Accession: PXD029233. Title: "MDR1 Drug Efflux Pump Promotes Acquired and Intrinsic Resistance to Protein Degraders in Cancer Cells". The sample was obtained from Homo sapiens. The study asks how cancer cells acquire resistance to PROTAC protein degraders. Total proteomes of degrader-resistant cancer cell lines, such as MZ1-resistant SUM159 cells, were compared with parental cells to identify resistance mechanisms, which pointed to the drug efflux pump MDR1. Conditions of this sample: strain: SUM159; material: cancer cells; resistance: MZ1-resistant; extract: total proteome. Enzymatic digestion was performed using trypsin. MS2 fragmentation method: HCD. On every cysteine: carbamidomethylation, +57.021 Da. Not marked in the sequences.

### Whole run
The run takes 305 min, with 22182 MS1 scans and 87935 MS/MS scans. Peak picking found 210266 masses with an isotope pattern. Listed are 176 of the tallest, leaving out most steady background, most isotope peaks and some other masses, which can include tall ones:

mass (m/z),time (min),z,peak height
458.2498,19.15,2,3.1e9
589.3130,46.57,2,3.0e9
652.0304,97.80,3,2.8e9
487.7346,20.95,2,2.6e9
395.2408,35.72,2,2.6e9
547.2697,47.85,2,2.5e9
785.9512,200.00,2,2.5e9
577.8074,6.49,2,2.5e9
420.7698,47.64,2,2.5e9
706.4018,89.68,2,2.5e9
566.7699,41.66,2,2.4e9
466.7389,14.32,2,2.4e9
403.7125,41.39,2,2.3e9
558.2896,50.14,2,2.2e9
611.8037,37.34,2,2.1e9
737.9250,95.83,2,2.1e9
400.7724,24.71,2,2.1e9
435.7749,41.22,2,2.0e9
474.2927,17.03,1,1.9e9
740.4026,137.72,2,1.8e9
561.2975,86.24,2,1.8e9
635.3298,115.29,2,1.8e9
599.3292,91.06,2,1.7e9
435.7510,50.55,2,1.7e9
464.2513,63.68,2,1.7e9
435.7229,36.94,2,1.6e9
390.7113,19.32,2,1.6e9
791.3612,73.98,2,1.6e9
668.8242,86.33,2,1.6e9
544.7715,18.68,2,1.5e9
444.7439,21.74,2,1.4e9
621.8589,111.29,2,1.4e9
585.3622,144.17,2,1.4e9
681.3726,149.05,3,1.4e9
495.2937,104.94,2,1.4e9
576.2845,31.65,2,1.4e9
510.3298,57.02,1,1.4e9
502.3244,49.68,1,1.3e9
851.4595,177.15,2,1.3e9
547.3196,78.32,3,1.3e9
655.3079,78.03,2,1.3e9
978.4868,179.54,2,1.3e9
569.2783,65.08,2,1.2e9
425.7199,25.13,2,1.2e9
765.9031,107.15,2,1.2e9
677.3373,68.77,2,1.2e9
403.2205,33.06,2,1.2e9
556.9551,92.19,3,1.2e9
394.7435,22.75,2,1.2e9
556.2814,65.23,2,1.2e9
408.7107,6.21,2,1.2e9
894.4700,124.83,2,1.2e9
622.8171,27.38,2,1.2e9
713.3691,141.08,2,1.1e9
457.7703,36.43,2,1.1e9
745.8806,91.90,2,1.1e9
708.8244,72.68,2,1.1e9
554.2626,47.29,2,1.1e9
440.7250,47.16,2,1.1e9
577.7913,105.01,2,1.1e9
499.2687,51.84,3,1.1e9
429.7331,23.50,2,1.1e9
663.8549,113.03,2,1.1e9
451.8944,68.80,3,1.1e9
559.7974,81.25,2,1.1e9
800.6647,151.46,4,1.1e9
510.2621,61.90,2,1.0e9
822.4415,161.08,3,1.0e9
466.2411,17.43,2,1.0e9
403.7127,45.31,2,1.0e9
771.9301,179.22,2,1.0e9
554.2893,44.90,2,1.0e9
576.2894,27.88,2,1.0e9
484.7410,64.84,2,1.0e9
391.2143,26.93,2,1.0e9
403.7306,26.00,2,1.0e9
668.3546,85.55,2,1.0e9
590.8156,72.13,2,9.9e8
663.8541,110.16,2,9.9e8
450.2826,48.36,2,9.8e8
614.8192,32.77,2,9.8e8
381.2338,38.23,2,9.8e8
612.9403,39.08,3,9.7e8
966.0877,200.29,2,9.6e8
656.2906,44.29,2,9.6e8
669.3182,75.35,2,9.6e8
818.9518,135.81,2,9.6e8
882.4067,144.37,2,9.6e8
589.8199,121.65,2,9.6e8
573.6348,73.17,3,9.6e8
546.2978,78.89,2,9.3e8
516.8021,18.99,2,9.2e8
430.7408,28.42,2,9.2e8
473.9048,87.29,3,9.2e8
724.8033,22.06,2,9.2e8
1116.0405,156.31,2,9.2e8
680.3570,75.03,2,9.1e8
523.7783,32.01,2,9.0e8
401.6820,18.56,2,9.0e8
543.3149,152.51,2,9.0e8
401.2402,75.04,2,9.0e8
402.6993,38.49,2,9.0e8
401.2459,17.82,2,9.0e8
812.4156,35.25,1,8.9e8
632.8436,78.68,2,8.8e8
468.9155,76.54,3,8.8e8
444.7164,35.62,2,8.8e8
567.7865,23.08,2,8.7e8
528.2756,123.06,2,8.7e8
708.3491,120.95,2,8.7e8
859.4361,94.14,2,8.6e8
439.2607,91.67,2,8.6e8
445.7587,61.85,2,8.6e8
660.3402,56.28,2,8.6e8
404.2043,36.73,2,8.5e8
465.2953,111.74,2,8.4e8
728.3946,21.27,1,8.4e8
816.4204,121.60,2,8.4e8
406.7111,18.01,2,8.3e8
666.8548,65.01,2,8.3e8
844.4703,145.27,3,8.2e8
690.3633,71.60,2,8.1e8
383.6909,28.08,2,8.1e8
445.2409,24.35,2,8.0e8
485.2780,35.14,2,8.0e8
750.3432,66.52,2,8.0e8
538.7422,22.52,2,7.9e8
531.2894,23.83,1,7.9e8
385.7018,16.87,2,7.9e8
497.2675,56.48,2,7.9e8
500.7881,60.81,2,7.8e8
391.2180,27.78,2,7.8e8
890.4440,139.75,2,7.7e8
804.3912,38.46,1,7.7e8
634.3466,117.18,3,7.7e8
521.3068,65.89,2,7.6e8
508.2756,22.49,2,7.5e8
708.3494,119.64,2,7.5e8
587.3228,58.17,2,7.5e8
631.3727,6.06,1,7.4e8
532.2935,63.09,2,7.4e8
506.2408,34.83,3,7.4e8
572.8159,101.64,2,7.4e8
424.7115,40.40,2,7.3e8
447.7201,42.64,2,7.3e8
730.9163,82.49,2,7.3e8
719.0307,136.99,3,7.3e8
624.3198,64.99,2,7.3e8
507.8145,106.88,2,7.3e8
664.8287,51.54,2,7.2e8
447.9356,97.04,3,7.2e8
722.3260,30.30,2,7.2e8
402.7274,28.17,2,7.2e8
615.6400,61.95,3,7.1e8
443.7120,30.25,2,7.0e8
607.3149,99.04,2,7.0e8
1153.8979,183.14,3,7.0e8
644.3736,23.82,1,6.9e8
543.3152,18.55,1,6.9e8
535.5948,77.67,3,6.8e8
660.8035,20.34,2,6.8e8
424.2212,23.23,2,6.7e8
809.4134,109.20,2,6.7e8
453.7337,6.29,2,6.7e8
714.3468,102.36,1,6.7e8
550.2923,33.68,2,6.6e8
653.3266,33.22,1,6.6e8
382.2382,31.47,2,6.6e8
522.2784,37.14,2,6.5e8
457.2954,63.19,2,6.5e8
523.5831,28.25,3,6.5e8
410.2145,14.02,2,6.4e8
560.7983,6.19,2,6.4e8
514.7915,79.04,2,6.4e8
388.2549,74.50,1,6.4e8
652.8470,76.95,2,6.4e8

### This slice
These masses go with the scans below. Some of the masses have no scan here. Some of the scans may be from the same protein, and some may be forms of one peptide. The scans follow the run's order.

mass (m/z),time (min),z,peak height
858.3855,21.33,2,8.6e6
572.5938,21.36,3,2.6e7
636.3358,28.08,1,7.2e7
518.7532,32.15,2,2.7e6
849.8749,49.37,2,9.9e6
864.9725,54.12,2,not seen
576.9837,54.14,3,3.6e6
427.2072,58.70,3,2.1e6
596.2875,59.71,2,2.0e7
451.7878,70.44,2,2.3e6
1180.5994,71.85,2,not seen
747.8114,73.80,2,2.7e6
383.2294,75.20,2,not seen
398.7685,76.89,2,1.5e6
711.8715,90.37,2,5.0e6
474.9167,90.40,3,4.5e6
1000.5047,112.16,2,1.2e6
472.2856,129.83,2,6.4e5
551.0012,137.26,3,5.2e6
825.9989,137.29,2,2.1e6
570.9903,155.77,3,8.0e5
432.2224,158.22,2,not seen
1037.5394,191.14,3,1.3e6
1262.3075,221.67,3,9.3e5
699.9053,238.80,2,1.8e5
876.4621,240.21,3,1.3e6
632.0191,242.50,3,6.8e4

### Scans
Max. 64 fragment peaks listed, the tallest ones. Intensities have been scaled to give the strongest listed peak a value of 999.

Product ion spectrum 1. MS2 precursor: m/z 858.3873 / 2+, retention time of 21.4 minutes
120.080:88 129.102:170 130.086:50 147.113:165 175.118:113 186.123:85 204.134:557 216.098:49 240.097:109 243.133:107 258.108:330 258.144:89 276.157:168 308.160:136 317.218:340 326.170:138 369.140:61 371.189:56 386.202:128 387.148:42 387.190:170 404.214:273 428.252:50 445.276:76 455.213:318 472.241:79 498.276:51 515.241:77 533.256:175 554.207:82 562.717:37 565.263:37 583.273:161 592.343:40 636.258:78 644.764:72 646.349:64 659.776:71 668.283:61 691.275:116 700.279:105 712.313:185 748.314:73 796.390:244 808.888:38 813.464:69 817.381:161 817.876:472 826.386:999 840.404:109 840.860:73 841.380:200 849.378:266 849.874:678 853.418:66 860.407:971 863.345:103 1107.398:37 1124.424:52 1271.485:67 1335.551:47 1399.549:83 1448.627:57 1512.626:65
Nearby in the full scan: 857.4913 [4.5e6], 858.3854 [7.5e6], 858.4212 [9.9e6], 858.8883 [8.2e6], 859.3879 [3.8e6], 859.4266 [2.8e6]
Top hit: QSSSSRDDNM(ox)FQIGK [confident]
Source protein: Activated RNA polymerase II transcriptional coactivator p15 (SUB1, P53999)
Annotation: parent-CH4SO++ (826.39), parent-NH3++ (849.87), y2 (204.13), y3 (317.22), parent-H2O++ (849.38), y1-H2O (129.10), y1 (147.11), b12-H2O++ (691.28), b12++ (700.28), b8 (863.35), imm(F) (120.08), y2-H2O (186.12), b12 (1399.55), b10-NH3++ (554.21), y4 (445.28), b7 (748.31), b11 (1271.49), y7 (853.42), b13 (1512.63), b13-CH4SO (1448.63), b10 (1124.42), y1-NH3 (130.09), y4-NH3 (428.25), b2 (216.10), b12-CH4SO (1335.55), y5 (592.34), b10-NH3 (1107.40), b10++ (562.72)

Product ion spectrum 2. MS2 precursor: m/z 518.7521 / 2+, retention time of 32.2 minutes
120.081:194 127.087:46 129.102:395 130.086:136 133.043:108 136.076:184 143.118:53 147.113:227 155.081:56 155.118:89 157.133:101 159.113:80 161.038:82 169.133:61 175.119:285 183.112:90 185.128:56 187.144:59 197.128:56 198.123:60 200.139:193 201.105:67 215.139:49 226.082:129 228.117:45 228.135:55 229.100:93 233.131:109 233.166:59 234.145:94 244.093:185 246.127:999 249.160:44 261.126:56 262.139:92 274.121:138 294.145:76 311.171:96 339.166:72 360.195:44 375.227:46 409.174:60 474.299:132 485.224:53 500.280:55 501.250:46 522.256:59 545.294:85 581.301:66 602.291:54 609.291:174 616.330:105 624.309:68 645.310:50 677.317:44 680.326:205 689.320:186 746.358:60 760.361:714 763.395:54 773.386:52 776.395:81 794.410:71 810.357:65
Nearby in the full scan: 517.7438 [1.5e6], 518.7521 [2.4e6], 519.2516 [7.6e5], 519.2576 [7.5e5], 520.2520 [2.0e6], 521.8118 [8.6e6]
Top hit: ENIASLM(ox)DK [confident]
Source protein: Serine/threonine-protein kinase VRK1 (VRK1, Q99986)
Annotation: y1-H2O (129.10), y1 (147.11), y6 (680.33), b2 (244.09), y5 (609.29), y1-NH3 (130.09), b2-H2O (226.08), y6-CH4SO (616.33), y2 (262.14), y5-CH4SO (545.29), y7-NH3 (776.40), b3-H2O (339.17), y3 (409.17), y4 (522.26)

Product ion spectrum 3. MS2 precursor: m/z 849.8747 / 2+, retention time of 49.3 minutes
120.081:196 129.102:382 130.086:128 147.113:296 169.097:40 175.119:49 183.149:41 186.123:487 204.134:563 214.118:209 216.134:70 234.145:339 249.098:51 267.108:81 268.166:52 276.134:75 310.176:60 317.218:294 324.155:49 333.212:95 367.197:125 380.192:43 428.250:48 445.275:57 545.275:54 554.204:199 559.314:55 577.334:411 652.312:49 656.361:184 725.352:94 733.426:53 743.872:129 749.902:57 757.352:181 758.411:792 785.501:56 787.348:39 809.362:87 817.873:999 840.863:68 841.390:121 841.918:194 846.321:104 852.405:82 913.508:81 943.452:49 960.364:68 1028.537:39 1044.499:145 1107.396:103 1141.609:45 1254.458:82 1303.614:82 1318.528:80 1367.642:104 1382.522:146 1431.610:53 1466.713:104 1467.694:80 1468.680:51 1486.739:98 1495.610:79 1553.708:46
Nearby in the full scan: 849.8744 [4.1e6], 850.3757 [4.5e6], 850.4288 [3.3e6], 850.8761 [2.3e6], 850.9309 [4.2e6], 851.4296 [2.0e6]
Against scan 1, the neutral mass is about 17.03 Da lighter. Shared peaks include that scan's y1, y2, y3 and y4. Shifted by that mass, divided by the ion's charge: scan 1's b8 to 846.32, b10 to 1107.40, b10++ to 554.20, b11 to 1254.46, b12 to 1382.52.
Top hit: (pyro)-QSSSSRDDNM(ox)FQIGK [confident]
Source protein: Activated RNA polymerase II transcriptional coactivator p15 (SUB1, P53999)
Annotation: parent-CH4SO++ (817.87), y2 (204.13), y2-H2O (186.12), y1-H2O (129.10), y1 (147.11), y3 (317.22), b10++ (554.20), imm(F) (120.08), b12 (1382.52), y1-NH3 (130.09), b8 (846.32), b10 (1107.40), b11 (1254.46), b12-CH4SO (1318.53), b13 (1495.61), b9 (960.36), parent-H2O++ (840.86), y4 (445.28), b13-CH4SO (1431.61), y4-NH3 (428.25)
Further peaks fit a co-eluting peptide: NVSEELDRTPPEVSK [z=2] - b2 (214.12), y2 (234.15), y3 (333.21), y6 (656.36), b7 (787.35), y8 (913.51), b8 (943.45), y9 (1028.54), b9 (1044.50), b12 (1367.64), b13 (1466.71), y13 (1486.74)

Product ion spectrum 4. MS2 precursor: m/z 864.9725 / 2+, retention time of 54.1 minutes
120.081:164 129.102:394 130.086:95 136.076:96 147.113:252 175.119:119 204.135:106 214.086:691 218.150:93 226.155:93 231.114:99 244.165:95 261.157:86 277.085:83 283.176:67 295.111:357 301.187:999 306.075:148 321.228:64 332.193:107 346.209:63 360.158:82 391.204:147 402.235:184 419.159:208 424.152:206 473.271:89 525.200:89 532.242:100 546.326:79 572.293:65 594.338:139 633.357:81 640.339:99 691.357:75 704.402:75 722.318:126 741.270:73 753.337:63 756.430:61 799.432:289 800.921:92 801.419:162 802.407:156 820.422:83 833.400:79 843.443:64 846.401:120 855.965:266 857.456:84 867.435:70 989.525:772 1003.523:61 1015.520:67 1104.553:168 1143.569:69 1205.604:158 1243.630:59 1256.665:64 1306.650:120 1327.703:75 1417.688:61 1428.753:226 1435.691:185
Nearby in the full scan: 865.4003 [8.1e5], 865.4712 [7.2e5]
Top hit: KPLTSNCTIQIATPGK [confident]
Source protein: WD repeat-containing protein 43 (WDR43, Q15061)
Annotation: y3 (301.19), y1-H2O (129.10), parent-H2O++ (855.97), y1 (147.11), b13 (1428.75), y4 (402.24), y15++ iso1 (801.42), y2 (204.14), y1-NH3 (130.09), b2 (226.16), y15++ (800.92), y5 (473.27), b12 (1327.70), b9 (1015.52), y3-H2O (283.18), b10++ (572.29), b3-H2O (321.23), b11 (1256.67)
Further peaks fit a co-eluting peptide: FM(ox)ETTDPSTASSLQAK [z=2] - y2 (218.15), b2 (295.11), y3 (346.21), b3 (424.15), b4 (525.20), y5 (546.33), y6 (633.36), b6 (741.27), y10 (989.53), y11 (1104.55), y12 (1205.60), y13 (1306.65), y14 (1435.69)

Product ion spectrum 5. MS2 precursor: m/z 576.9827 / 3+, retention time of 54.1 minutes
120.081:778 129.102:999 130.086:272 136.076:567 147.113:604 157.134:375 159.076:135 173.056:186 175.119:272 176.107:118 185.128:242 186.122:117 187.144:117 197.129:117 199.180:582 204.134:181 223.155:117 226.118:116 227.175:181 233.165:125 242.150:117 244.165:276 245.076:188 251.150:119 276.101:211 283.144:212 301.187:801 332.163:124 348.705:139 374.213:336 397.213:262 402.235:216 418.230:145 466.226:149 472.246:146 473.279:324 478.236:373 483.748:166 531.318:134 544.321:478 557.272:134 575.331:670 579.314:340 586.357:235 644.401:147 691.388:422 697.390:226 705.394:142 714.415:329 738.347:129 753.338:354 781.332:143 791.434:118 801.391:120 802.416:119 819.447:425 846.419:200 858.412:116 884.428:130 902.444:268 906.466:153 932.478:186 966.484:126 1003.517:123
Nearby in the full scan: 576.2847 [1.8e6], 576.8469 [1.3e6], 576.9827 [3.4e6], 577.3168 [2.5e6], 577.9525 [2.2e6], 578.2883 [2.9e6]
The same neutral mass as scan 4, in a different charge state and at about the same time. Recurring here: scan 4's y1, y2, y3 and y4.
Top hit: KPLTSNCTIQIATPGK [confident]
Source protein: WD repeat-containing protein 43 (WDR43, Q15061)
Annotation: y1-H2O (129.10), y3 (301.19), y1 (147.11), y7 (714.42), y1-NH3 (130.09), b8 (902.44), y6 (586.36), y7-NH3 (697.39), y4 (402.24), y2 (204.13), y7-H2O++ (348.71), b8-H2O (884.43), b7 (801.39), y2-H2O (186.12)

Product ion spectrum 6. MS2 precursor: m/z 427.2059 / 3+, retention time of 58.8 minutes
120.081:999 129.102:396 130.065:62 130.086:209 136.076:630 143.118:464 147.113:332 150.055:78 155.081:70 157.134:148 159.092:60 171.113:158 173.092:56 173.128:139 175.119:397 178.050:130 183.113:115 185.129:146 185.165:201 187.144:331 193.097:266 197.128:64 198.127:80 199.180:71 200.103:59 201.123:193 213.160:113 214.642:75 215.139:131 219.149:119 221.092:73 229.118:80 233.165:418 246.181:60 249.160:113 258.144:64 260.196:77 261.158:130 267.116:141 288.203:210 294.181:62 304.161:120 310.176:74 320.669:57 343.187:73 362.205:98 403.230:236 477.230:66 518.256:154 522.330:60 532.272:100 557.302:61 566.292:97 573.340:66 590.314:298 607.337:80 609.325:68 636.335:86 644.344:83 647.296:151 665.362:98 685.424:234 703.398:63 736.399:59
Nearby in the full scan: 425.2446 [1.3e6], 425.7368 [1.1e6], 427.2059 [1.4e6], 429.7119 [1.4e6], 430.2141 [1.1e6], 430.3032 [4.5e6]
Top hit: unidentified

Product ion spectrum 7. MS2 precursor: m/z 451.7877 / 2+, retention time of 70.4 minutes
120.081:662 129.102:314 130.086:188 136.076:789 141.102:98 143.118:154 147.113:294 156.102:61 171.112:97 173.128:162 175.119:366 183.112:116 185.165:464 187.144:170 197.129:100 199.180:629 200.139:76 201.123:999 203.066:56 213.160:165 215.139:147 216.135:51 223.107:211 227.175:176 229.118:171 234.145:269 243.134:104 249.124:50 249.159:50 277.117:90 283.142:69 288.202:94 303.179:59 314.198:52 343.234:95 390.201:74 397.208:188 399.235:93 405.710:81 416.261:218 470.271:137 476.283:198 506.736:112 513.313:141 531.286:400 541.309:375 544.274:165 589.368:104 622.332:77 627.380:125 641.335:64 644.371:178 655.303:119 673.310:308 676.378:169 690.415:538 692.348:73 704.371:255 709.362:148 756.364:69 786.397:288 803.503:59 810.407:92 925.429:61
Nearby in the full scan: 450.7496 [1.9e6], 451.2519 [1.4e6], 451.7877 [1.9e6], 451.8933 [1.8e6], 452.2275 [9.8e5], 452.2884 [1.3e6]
Top hit: VLTISTLR [confident]
Source protein: Nucleosome-remodeling factor subunit BPTF (BPTF, Q12830)
Annotation: y6 (690.42), a2 (185.17), y1 (175.12), y4 (476.28), b2 (213.16), y5 (589.37), y2 (288.20), y7 (803.50)

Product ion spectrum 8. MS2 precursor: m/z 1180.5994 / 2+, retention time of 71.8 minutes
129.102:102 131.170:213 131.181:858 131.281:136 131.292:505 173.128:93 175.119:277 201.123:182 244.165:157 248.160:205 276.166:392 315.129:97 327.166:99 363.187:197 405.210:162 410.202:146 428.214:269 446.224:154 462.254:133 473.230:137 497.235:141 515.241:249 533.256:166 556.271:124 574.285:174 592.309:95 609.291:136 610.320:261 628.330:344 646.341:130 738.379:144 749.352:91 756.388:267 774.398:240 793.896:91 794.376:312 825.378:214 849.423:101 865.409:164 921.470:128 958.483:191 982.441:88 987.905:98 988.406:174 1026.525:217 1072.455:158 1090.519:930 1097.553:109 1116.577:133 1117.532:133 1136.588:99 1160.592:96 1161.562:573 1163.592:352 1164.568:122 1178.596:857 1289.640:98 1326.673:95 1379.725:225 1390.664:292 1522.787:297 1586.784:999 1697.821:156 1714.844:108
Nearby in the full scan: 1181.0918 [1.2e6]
Top hit: TVTSGSIQPVTQAPQAGQM(ox)VDTK [confident]
Source protein: Rab11 family-interacting protein 5 (RAB11FIP5, Q9BXF6)
Annotation: y15 (1586.78), y10 (1090.52), y11 (1161.56), b7-H2O (628.33), y7 (794.38), y15-CH4SO (1522.79), y13 (1390.66), b5-H2O (428.21), b8-H2O (756.39), b6-H2O (515.24), b8 (774.40), y10-CH4SO (1026.53), y2 (248.16), y3 (363.19), b2 (201.12), b6 (533.26), y8 (865.41), y16-NH3 (1697.82), b5 (446.22), y5 (609.29), y4 (462.25), b7 (646.34), y11-CH4SO (1097.55), y16 (1714.84), y1-H2O (129.10), y13-CH4SO (1326.67), a2 (173.13), y15++ (793.90)

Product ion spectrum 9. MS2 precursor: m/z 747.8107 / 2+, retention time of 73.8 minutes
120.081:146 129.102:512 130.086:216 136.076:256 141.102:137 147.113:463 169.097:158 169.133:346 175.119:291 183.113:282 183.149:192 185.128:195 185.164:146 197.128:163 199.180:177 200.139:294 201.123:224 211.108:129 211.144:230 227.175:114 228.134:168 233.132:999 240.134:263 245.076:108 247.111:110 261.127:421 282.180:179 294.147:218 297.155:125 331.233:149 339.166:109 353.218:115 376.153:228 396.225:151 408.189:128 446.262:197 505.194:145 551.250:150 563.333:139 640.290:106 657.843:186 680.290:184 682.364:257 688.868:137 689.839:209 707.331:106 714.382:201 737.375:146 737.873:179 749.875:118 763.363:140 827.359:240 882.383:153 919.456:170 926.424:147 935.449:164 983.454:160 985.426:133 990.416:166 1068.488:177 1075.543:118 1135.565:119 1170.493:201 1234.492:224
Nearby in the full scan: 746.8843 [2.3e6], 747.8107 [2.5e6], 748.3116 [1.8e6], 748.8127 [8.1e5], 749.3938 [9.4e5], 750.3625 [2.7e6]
Top hit: M(ox)LDEYFEEQM(ox)K [confident]
Source protein: Probable ATP-dependent RNA helicase DDX27 (DDX27, Q96GQ7)
Annotation: a2 (233.13), y1-H2O (129.10), y1 (147.11), b2 (261.13), imm(Y) (136.08), y6 (827.36), b3 (376.15), y9 (1234.49), y2 (294.15), y1-NH3 (130.09), y9-CH4SO (1170.49), y5 (680.29), y7 (990.42), b2-CH4SO (197.13), y4 (551.25), y7-CH4SO (926.42), imm(F) (120.08), b4 (505.19), y6-CH4SO (763.36)

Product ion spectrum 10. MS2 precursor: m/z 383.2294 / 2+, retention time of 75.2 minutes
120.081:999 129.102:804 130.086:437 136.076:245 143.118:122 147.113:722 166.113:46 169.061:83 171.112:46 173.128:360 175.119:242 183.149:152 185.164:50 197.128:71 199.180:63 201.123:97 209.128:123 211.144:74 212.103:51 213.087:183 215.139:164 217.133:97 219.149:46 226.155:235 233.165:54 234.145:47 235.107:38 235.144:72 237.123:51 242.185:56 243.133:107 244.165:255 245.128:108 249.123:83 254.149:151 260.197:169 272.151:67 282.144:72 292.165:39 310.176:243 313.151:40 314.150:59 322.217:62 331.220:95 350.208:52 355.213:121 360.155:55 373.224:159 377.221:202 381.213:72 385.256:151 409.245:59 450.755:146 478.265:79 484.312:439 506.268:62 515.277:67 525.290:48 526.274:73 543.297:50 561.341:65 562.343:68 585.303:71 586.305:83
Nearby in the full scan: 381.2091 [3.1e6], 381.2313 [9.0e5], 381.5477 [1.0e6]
Top hit: FTSGIIK [doubtful]
Source protein: Abnormal spindle-like microcephaly-associated protein (ASPM, Q8IZT6), if the peptide is right
Annotation: imm(F) (120.08), y1-H2O (129.10), y1 (147.11), y1-NH3 (130.09), y2 (260.20), b2 (249.12), a5 (478.27), b5 (506.27), y2-H2O (242.19)

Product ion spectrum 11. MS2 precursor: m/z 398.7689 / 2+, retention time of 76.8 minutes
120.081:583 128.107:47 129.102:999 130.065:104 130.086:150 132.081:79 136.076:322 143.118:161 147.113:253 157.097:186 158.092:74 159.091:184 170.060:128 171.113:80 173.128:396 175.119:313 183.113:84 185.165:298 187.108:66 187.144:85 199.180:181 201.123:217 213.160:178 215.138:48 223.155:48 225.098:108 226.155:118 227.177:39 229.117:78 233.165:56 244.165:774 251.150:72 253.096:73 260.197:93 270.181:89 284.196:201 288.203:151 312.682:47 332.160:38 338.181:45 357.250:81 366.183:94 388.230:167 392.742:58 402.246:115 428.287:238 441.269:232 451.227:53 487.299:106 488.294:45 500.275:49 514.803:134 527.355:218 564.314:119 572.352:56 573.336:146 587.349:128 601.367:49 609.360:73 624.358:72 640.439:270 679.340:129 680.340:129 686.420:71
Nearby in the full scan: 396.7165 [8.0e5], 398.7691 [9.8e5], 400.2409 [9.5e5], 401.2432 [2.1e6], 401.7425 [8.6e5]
Top hit: GVLVALPK [confident]
Source protein: E3 ubiquitin-protein ligase RNF10 (RNF10, Q8N5U6)
Annotation: a2 (129.10), y2 (244.17), y6 (640.44), y1 (147.11), y4 (428.29), y5 (527.36), int LVA (284.20), b2 (157.10), y1-NH3 (130.09), y2-H2O (226.16), b3 (270.18), y3 (357.25)

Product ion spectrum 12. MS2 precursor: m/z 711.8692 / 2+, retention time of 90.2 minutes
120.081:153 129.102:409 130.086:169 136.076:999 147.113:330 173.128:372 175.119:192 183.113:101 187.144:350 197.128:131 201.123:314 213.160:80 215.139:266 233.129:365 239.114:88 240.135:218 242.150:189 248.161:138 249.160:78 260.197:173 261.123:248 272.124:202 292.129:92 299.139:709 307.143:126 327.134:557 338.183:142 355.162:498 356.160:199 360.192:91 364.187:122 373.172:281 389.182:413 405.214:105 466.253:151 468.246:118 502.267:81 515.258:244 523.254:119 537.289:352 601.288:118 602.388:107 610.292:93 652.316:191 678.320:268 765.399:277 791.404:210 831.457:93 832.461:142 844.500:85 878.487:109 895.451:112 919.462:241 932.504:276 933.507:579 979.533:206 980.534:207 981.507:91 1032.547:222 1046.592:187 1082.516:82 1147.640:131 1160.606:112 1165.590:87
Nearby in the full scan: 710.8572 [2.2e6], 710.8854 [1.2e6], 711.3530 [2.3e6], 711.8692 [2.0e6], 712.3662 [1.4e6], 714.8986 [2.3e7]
Top hit: PYQLQIYPNER via the M+2 peak [fairly confident]
Annotation: imm(Y) (136.08), b3 (389.18), a2 (233.13), y5 (678.32), b2 (261.12), y4 (515.26), y7 (919.46), y8 (1032.55), y6 (791.40), y1 (175.12), y9 (1160.61), int YQL (405.21), b4 (502.27)

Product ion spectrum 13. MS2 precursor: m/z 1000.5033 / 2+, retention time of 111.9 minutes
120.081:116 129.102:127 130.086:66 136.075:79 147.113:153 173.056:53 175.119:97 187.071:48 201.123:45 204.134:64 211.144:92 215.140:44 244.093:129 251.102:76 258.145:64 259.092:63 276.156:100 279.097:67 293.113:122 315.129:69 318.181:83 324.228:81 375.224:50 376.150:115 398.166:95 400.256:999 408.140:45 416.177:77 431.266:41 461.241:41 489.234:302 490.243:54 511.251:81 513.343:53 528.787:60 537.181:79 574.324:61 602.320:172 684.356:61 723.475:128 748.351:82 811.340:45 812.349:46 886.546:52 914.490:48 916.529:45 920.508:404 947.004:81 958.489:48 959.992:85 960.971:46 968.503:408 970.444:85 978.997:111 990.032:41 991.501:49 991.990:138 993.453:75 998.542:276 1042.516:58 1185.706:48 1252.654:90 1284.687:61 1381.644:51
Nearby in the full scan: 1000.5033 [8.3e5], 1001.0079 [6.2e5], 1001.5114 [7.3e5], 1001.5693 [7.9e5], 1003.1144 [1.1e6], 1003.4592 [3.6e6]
Top hit: (carb)-EAATLEVERPLPM(ox)EVEK [fairly confident]
Source protein: Hepatoma-derived growth factor (HDGF, P51858)
Annotation: parent-CH4SO++ (968.50), y1 (147.11), parent-NH3++ (991.99), b2 (244.09), y1-H2O (129.10), int M(ox)EV (376.15), y2 (276.16), b4-H2O (398.17), b11 (1252.65), y6 (748.35), b5-H2O (511.25), b4 (416.18), b3 (315.13), y1-NH3 (130.09), y2-H2O (258.15), y6-CH4SO (684.36), b9 (1042.52), b1 (173.06), y3 (375.22), parent-H2O++ (991.50), y8 (958.49)

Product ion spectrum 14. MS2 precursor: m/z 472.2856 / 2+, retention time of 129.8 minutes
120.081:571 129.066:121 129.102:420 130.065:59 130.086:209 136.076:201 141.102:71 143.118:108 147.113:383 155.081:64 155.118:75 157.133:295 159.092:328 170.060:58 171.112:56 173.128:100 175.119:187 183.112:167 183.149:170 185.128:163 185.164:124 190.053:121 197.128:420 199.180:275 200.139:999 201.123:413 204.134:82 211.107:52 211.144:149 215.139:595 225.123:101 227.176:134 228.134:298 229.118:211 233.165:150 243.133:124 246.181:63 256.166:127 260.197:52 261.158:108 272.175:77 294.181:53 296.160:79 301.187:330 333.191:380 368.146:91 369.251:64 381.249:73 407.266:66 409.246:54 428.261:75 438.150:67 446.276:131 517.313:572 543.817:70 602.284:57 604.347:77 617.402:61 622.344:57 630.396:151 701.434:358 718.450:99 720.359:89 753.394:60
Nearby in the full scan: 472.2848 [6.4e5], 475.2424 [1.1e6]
Top hit: EIAIALWK [confident]
Source protein: DCN1-like protein 3 (DCUN1D3, Q8IWE4)
Annotation: a2 (215.14), y4 (517.31), y1-H2O (129.10), y1 (147.11), y2 (333.19), y6 (701.43), imm(W) (159.09), y1-NH3 (130.09), y5 (630.40), y3 (446.28), int AIA (256.17), b2 (243.13), b2-H2O (225.12), b3-H2O (296.16), int IAIA (369.25), b4-H2O (409.25)

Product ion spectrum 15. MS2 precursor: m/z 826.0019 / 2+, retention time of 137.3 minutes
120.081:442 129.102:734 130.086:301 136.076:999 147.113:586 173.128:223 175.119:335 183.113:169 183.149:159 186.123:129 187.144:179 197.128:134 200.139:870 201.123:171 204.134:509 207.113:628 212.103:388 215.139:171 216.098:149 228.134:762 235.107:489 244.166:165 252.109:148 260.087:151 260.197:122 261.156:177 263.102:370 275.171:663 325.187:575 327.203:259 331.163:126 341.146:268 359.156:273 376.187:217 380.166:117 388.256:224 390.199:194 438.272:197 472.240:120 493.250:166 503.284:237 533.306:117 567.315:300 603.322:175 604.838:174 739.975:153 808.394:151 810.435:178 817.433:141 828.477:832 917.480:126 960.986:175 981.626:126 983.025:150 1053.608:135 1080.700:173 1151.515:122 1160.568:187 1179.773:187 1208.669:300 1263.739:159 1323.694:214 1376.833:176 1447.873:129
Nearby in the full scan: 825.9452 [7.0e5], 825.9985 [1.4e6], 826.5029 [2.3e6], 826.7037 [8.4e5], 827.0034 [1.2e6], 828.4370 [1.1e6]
Top hit: GDSVIVVLRNPLIAGK [confident]
Source protein: Small nuclear ribonucleoprotein Sm D2 (SNRPD2, P62316)
Annotation: y1-H2O (129.10), y3 (275.17), y1 (147.11), int NPL (325.19), y2 (204.13), y1-NH3 (130.09), b11-NH3++ (567.32), b4 (359.16), b4-H2O (341.15), y4 (388.26), int NPLI (438.27), y11 (1179.77), b13 (1376.83), y10 (1080.70), b12 (1263.74), y14++ (739.98), b3 (260.09), b10 (1053.61), b14 (1447.87), y2-H2O (186.12), y9 (981.63), a4 (331.16), b5 (472.24)

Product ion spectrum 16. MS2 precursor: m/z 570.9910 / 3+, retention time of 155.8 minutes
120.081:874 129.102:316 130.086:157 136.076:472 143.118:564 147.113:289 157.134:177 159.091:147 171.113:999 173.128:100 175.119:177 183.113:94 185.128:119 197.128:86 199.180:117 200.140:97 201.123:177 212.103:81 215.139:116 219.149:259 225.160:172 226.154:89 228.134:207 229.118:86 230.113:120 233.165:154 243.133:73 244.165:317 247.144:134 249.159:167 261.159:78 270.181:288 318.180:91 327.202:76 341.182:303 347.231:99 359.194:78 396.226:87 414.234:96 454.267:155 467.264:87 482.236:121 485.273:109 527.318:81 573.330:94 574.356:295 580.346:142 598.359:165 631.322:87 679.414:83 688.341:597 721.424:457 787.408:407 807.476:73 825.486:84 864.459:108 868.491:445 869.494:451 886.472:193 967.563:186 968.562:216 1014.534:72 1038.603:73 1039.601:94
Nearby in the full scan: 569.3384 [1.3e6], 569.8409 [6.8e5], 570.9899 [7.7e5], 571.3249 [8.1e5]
Top hit: IGTAALAVQVVGSNWPK [confident]
Source protein: Lon protease homolog 2, peroxisomal (LONP2, Q86WA8)
Annotation: b2 (171.11), y6 (688.34), a2 (143.12), y7 (787.41), y2 (244.17), y1-H2O (129.10), y1 (147.11), y8 (886.47), b7 (598.36), y1-NH3 (130.09), imm(W) (159.09), b7-H2O (580.35), int GTA (230.11), b5 (414.23), y2-H2O (226.15), b5-H2O (396.23), y5 (631.32), b9 (825.49), b8-H2O (679.41), int GTA-H2O (212.10), b6 (527.32), int VQV (327.20), b9-H2O (807.48), y9 (1014.53)

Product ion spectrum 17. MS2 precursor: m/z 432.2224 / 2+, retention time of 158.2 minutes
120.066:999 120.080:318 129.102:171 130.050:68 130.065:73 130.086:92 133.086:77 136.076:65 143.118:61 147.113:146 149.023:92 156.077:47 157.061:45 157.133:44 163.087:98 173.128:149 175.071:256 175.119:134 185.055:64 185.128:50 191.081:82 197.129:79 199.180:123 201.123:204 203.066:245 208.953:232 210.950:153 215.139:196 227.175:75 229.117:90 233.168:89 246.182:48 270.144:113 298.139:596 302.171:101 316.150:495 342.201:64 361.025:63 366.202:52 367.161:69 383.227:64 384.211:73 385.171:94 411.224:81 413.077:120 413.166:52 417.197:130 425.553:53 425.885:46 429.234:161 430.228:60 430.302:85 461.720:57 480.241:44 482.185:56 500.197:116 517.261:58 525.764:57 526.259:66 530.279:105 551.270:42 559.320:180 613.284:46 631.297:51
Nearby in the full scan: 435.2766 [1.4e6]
Top hit: DSLIDSLT [fairly confident]
Source protein: Eukaryotic translation initiation factor 6 (EIF6, P56537)
Annotation: y1 (120.07), b3-H2O (298.14), b3 (316.15), a2 (175.07), b2 (203.07), int SL (201.12), y2-H2O (215.14), b4 (429.23), int SL-CO (173.13), y4-H2O (417.20), int LI-CO (199.18), y5-H2O (530.28), y3-H2O (302.17), int ID (229.12), b4-H2O (411.22), int LI (227.18), b2-H2O (185.06), int LID (342.20), b6 (631.30), b6-H2O (613.28)

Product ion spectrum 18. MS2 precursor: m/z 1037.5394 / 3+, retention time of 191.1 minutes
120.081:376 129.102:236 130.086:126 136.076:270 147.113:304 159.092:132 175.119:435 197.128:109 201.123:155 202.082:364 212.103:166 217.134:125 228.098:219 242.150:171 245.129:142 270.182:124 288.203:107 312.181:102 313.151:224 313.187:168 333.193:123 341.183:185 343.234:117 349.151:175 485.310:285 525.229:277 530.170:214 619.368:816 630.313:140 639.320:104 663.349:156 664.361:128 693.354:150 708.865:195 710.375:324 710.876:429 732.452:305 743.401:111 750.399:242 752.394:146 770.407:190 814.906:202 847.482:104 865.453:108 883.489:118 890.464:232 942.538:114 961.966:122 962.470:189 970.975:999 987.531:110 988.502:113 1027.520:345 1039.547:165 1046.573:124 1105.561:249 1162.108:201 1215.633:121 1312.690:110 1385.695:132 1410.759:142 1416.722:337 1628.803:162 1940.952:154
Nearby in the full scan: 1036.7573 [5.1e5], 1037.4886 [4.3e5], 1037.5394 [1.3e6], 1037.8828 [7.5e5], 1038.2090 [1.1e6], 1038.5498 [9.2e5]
Top hit: GTSLQSTILGVIPNTPDPASDAQDLPPLHR [fairly confident]
Source protein: Lon protease homolog 2, peroxisomal (LONP2, Q86WA8)
Annotation: y18++ (970.98), y5 (619.37), y1 (175.12), y19++ (1027.52), y13 (1416.72), y6 (732.45), int PNTPD (525.23), y21++ (1105.56), int PNT (313.15), b3-H2O (228.10), y15++ (814.91), y22++ (1162.11), y13++ (708.87), b8-H2O (770.41), y18-NH3++ (962.47), b4-H2O (341.18), int LQ (242.15), int PN (212.10), y15 (1628.80), int SL (201.12), y18 (1940.95), int LGV (270.18), y9 (1046.57), y18-H2O++ (961.97), b9-H2O (883.49), y25++ (1312.69), y7 (847.48), y2 (312.18)

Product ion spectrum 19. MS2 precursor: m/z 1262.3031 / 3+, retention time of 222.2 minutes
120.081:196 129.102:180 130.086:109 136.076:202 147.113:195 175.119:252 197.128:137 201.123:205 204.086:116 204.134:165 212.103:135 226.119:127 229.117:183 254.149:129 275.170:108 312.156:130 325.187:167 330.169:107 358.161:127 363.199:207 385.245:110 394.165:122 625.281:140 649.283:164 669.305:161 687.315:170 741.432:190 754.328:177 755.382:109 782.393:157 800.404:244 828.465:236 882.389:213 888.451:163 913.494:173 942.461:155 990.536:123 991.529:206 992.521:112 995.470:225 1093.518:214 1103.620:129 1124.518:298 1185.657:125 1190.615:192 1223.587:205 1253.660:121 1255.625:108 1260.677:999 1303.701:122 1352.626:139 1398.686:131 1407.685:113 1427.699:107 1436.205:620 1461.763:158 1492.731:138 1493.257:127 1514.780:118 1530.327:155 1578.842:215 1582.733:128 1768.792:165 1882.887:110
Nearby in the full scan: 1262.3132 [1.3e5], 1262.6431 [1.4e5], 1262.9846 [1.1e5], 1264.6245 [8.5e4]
Top hit: LSELEDLLPSRPEVPNIIGETEEVELQEFDSTR via the M+1 peak [fairly confident]
Source protein: DnaJ homolog subfamily A member 2 (DNAJA2, O60884)
Annotation: y25++ (1436.21), y9 (1124.52), y1 (175.12), b7 (800.40), y8 (995.47), b14 (1578.84), y7 (882.39), y3 (363.20), y10 (1223.59), b2 (201.12), imm(F) (120.08), int DL (229.12), y6 (754.33), b8 (913.49), b6 (687.32), int PNI (325.19), y15 (1768.79), b6-H2O (669.31), b13-H2O (1461.76), b7-H2O (782.39), y11 (1352.63), y26++ (1492.73), int VP (197.13), int PN (212.10), b3-H2O (312.16), y13 (1582.73), int LED (358.16), b11 (1253.66), b9-H2O (992.52), y25-NH3++ (1427.70), b3 (330.17)

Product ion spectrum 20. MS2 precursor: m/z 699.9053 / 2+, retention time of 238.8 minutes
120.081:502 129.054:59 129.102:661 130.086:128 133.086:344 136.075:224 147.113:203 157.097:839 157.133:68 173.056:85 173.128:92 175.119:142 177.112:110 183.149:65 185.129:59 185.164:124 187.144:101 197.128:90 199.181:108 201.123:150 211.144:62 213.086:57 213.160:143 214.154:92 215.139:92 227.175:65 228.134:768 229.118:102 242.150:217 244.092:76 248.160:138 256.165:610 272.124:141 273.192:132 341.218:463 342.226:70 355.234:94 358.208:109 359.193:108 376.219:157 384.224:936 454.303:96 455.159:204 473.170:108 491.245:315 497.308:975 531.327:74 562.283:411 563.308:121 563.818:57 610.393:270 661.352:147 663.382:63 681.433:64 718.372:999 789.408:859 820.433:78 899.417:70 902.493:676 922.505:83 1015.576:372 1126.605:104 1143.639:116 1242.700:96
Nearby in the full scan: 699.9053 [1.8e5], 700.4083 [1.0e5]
Top hit: (carb)-IVQLLAGVADQTK [fairly confident]
Source protein: Electrogenic aspartate/glutamate antiporter SLC25A12, mitochondrial (SLC25A12, O75746)
Annotation: y7 (718.37), b4 (497.31), b3 (384.22), y8 (789.41), b1 (157.10), int VQ (228.13), y9 (902.49), a1 (129.10), b2 (256.17), int VQL (341.22), y5 (562.28), y10 (1015.58), y4 (491.25), b5 (610.39), int QL (242.15), y1 (147.11), y3 (376.22), y6 (661.35), y2 (248.16), y1-NH3 (130.09), y11 (1143.64), y3-H2O (358.21), int LL-CO (199.18), y3-NH3 (359.19), y11-NH3 (1126.61), int VQLL (454.30), y12 (1242.70), int QLL (355.23), int QL-CO (214.15), int DQ (244.09), int LA-CO (157.13), int LL (227.18), b6 (681.43), int LA (185.13)

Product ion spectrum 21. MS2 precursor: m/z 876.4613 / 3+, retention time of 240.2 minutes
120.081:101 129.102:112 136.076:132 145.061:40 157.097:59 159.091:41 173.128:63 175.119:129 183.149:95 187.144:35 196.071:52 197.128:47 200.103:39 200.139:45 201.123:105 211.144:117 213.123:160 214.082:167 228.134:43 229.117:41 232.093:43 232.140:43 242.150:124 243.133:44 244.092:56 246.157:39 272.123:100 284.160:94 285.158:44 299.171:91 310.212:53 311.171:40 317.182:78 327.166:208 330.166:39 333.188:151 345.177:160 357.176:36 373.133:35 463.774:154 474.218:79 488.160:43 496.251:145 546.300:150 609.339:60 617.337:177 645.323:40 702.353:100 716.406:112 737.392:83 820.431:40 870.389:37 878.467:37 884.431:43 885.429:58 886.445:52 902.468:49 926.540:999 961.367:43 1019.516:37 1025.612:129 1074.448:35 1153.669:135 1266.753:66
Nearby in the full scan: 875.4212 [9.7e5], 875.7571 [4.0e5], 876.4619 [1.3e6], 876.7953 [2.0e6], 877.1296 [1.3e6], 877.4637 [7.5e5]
Top hit: (carb)-TSIEDQDELSSLLQVPLVAGTVNR [fairly confident]
Source protein: Eukaryotic translation initiation factor 6 (EIF6, P56537)
Annotation: y9 (926.54), b3-H2O (327.17), y6 (617.34), b2-H2O (214.08), b3 (345.18), y9++ (463.77), y5 (546.30), y11 (1153.67), y1 (175.12), y10 (1025.61), int LQ (242.15), int PL (211.14), y7 (716.41), int SI (201.12), int PL-CO (183.15), b4 (474.22), a3 (317.18), y12 (1266.75), int SI-CO (173.13), int DQ (244.09), int VPL (310.21), int VP (197.13), int QV-CO (200.14), int IE (243.13), int QV (228.13), b2 (232.09), int EDQD (488.16), b8 (961.37), b1 (145.06), int SIE (330.17), int EDQ (373.13)

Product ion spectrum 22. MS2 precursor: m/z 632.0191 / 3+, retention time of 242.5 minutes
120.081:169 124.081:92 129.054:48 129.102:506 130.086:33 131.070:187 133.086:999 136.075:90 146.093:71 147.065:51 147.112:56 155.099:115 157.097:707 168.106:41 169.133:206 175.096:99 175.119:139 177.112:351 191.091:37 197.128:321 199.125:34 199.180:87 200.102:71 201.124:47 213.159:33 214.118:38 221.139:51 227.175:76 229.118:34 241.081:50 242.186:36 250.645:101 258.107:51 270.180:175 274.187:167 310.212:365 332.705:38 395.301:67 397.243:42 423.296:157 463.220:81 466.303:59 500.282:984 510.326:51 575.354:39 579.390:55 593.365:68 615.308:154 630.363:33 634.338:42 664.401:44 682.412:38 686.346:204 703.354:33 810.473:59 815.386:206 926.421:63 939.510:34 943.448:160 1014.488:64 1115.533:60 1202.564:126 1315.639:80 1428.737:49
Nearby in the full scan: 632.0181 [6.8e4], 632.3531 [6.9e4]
Top hit: (carb)-LLPVLLSTAQEADPEVR [fairly confident]
Source protein: Importin-4 (IPO4, Q8TEX9)
Annotation: y4 (500.28), b1 (157.10), a1 (129.10), int LPV (310.21), int PV (197.13), y7 (815.39), int PV-CO (169.13), y6 (686.35), b2 (270.18), y2 (274.19), y8 (943.45), int LPVL (423.30), y5 (615.31), y1 (175.12), y11 (1202.56), y4++ (250.65), int LL-CO (199.18), y8-H2O++ (463.22), y12 (1315.64), int LL (227.18), int AQ (200.10), y9 (1014.49), y8-NH3 (926.42), y10 (1115.53), b4 (466.30), b5 (579.39), int QE (258.11), int PVLLS (510.33), y13 (1428.74), int LS (201.12), a2 (242.19), int EV (229.12), int VL (213.16)

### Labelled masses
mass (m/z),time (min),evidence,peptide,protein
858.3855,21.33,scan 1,QSSSSRDDNM(ox)FQIGK,SUB1
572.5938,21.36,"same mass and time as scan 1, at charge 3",QSSSSRDDNM(ox)FQIGK,SUB1
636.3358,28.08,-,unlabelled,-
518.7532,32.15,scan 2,ENIASLM(ox)DK,VRK1
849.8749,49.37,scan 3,(pyro)-QSSSSRDDNM(ox)FQIGK,SUB1
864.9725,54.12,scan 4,KPLTSNCTIQIATPGK,WDR43
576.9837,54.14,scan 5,KPLTSNCTIQIATPGK,WDR43
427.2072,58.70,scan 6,unlabelled,-
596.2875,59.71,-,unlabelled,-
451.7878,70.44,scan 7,VLTISTLR,BPTF
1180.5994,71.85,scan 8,TVTSGSIQPVTQAPQAGQM(ox)VDTK,RAB11FIP5
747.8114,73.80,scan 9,M(ox)LDEYFEEQM(ox)K,DDX27
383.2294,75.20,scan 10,FTSGIIK (only a guess),"ASPM, if the peptide is right"
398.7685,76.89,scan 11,GVLVALPK,RNF10
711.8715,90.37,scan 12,PYQLQIYPNER via the M+2 peak,-
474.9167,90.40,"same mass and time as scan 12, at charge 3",PYQLQIYPNER via the M+2 peak,-
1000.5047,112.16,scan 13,(carb)-EAATLEVERPLPM(ox)EVEK,HDGF
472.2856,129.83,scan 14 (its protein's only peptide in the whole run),EIAIALWK,DCUN1D3 (rests on one peptide)
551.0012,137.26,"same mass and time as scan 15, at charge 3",GDSVIVVLRNPLIAGK,SNRPD2
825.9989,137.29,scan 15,GDSVIVVLRNPLIAGK,SNRPD2
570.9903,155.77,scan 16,IGTAALAVQVVGSNWPK,LONP2
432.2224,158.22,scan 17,DSLIDSLT,EIF6
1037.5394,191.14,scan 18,GTSLQSTILGVIPNTPDPASDAQDLPPLHR,LONP2
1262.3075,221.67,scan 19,LSELEDLLPSRPEVPNIIGETEEVELQEFDSTR via the M+1 peak,DNAJA2
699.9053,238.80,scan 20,(carb)-IVQLLAGVADQTK,SLC25A12
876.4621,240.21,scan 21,(carb)-TSIEDQDELSSLLQVPLVAGTVNR,EIF6
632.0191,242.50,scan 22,(carb)-LLPVLLSTAQEADPEVR,IPO4

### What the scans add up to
- Scans 16 and 18: 2 peptides of Lon protease homolog 2, peroxisomal (LONP2, Q86WA8). These scans cover residues 49-95 of its 852 residues.
- Scans 17 and 21: 2 peptides of Eukaryotic translation initiation factor 6 (EIF6, P56537). These scans cover residues 165-188 and 238-245 of its 245 residues.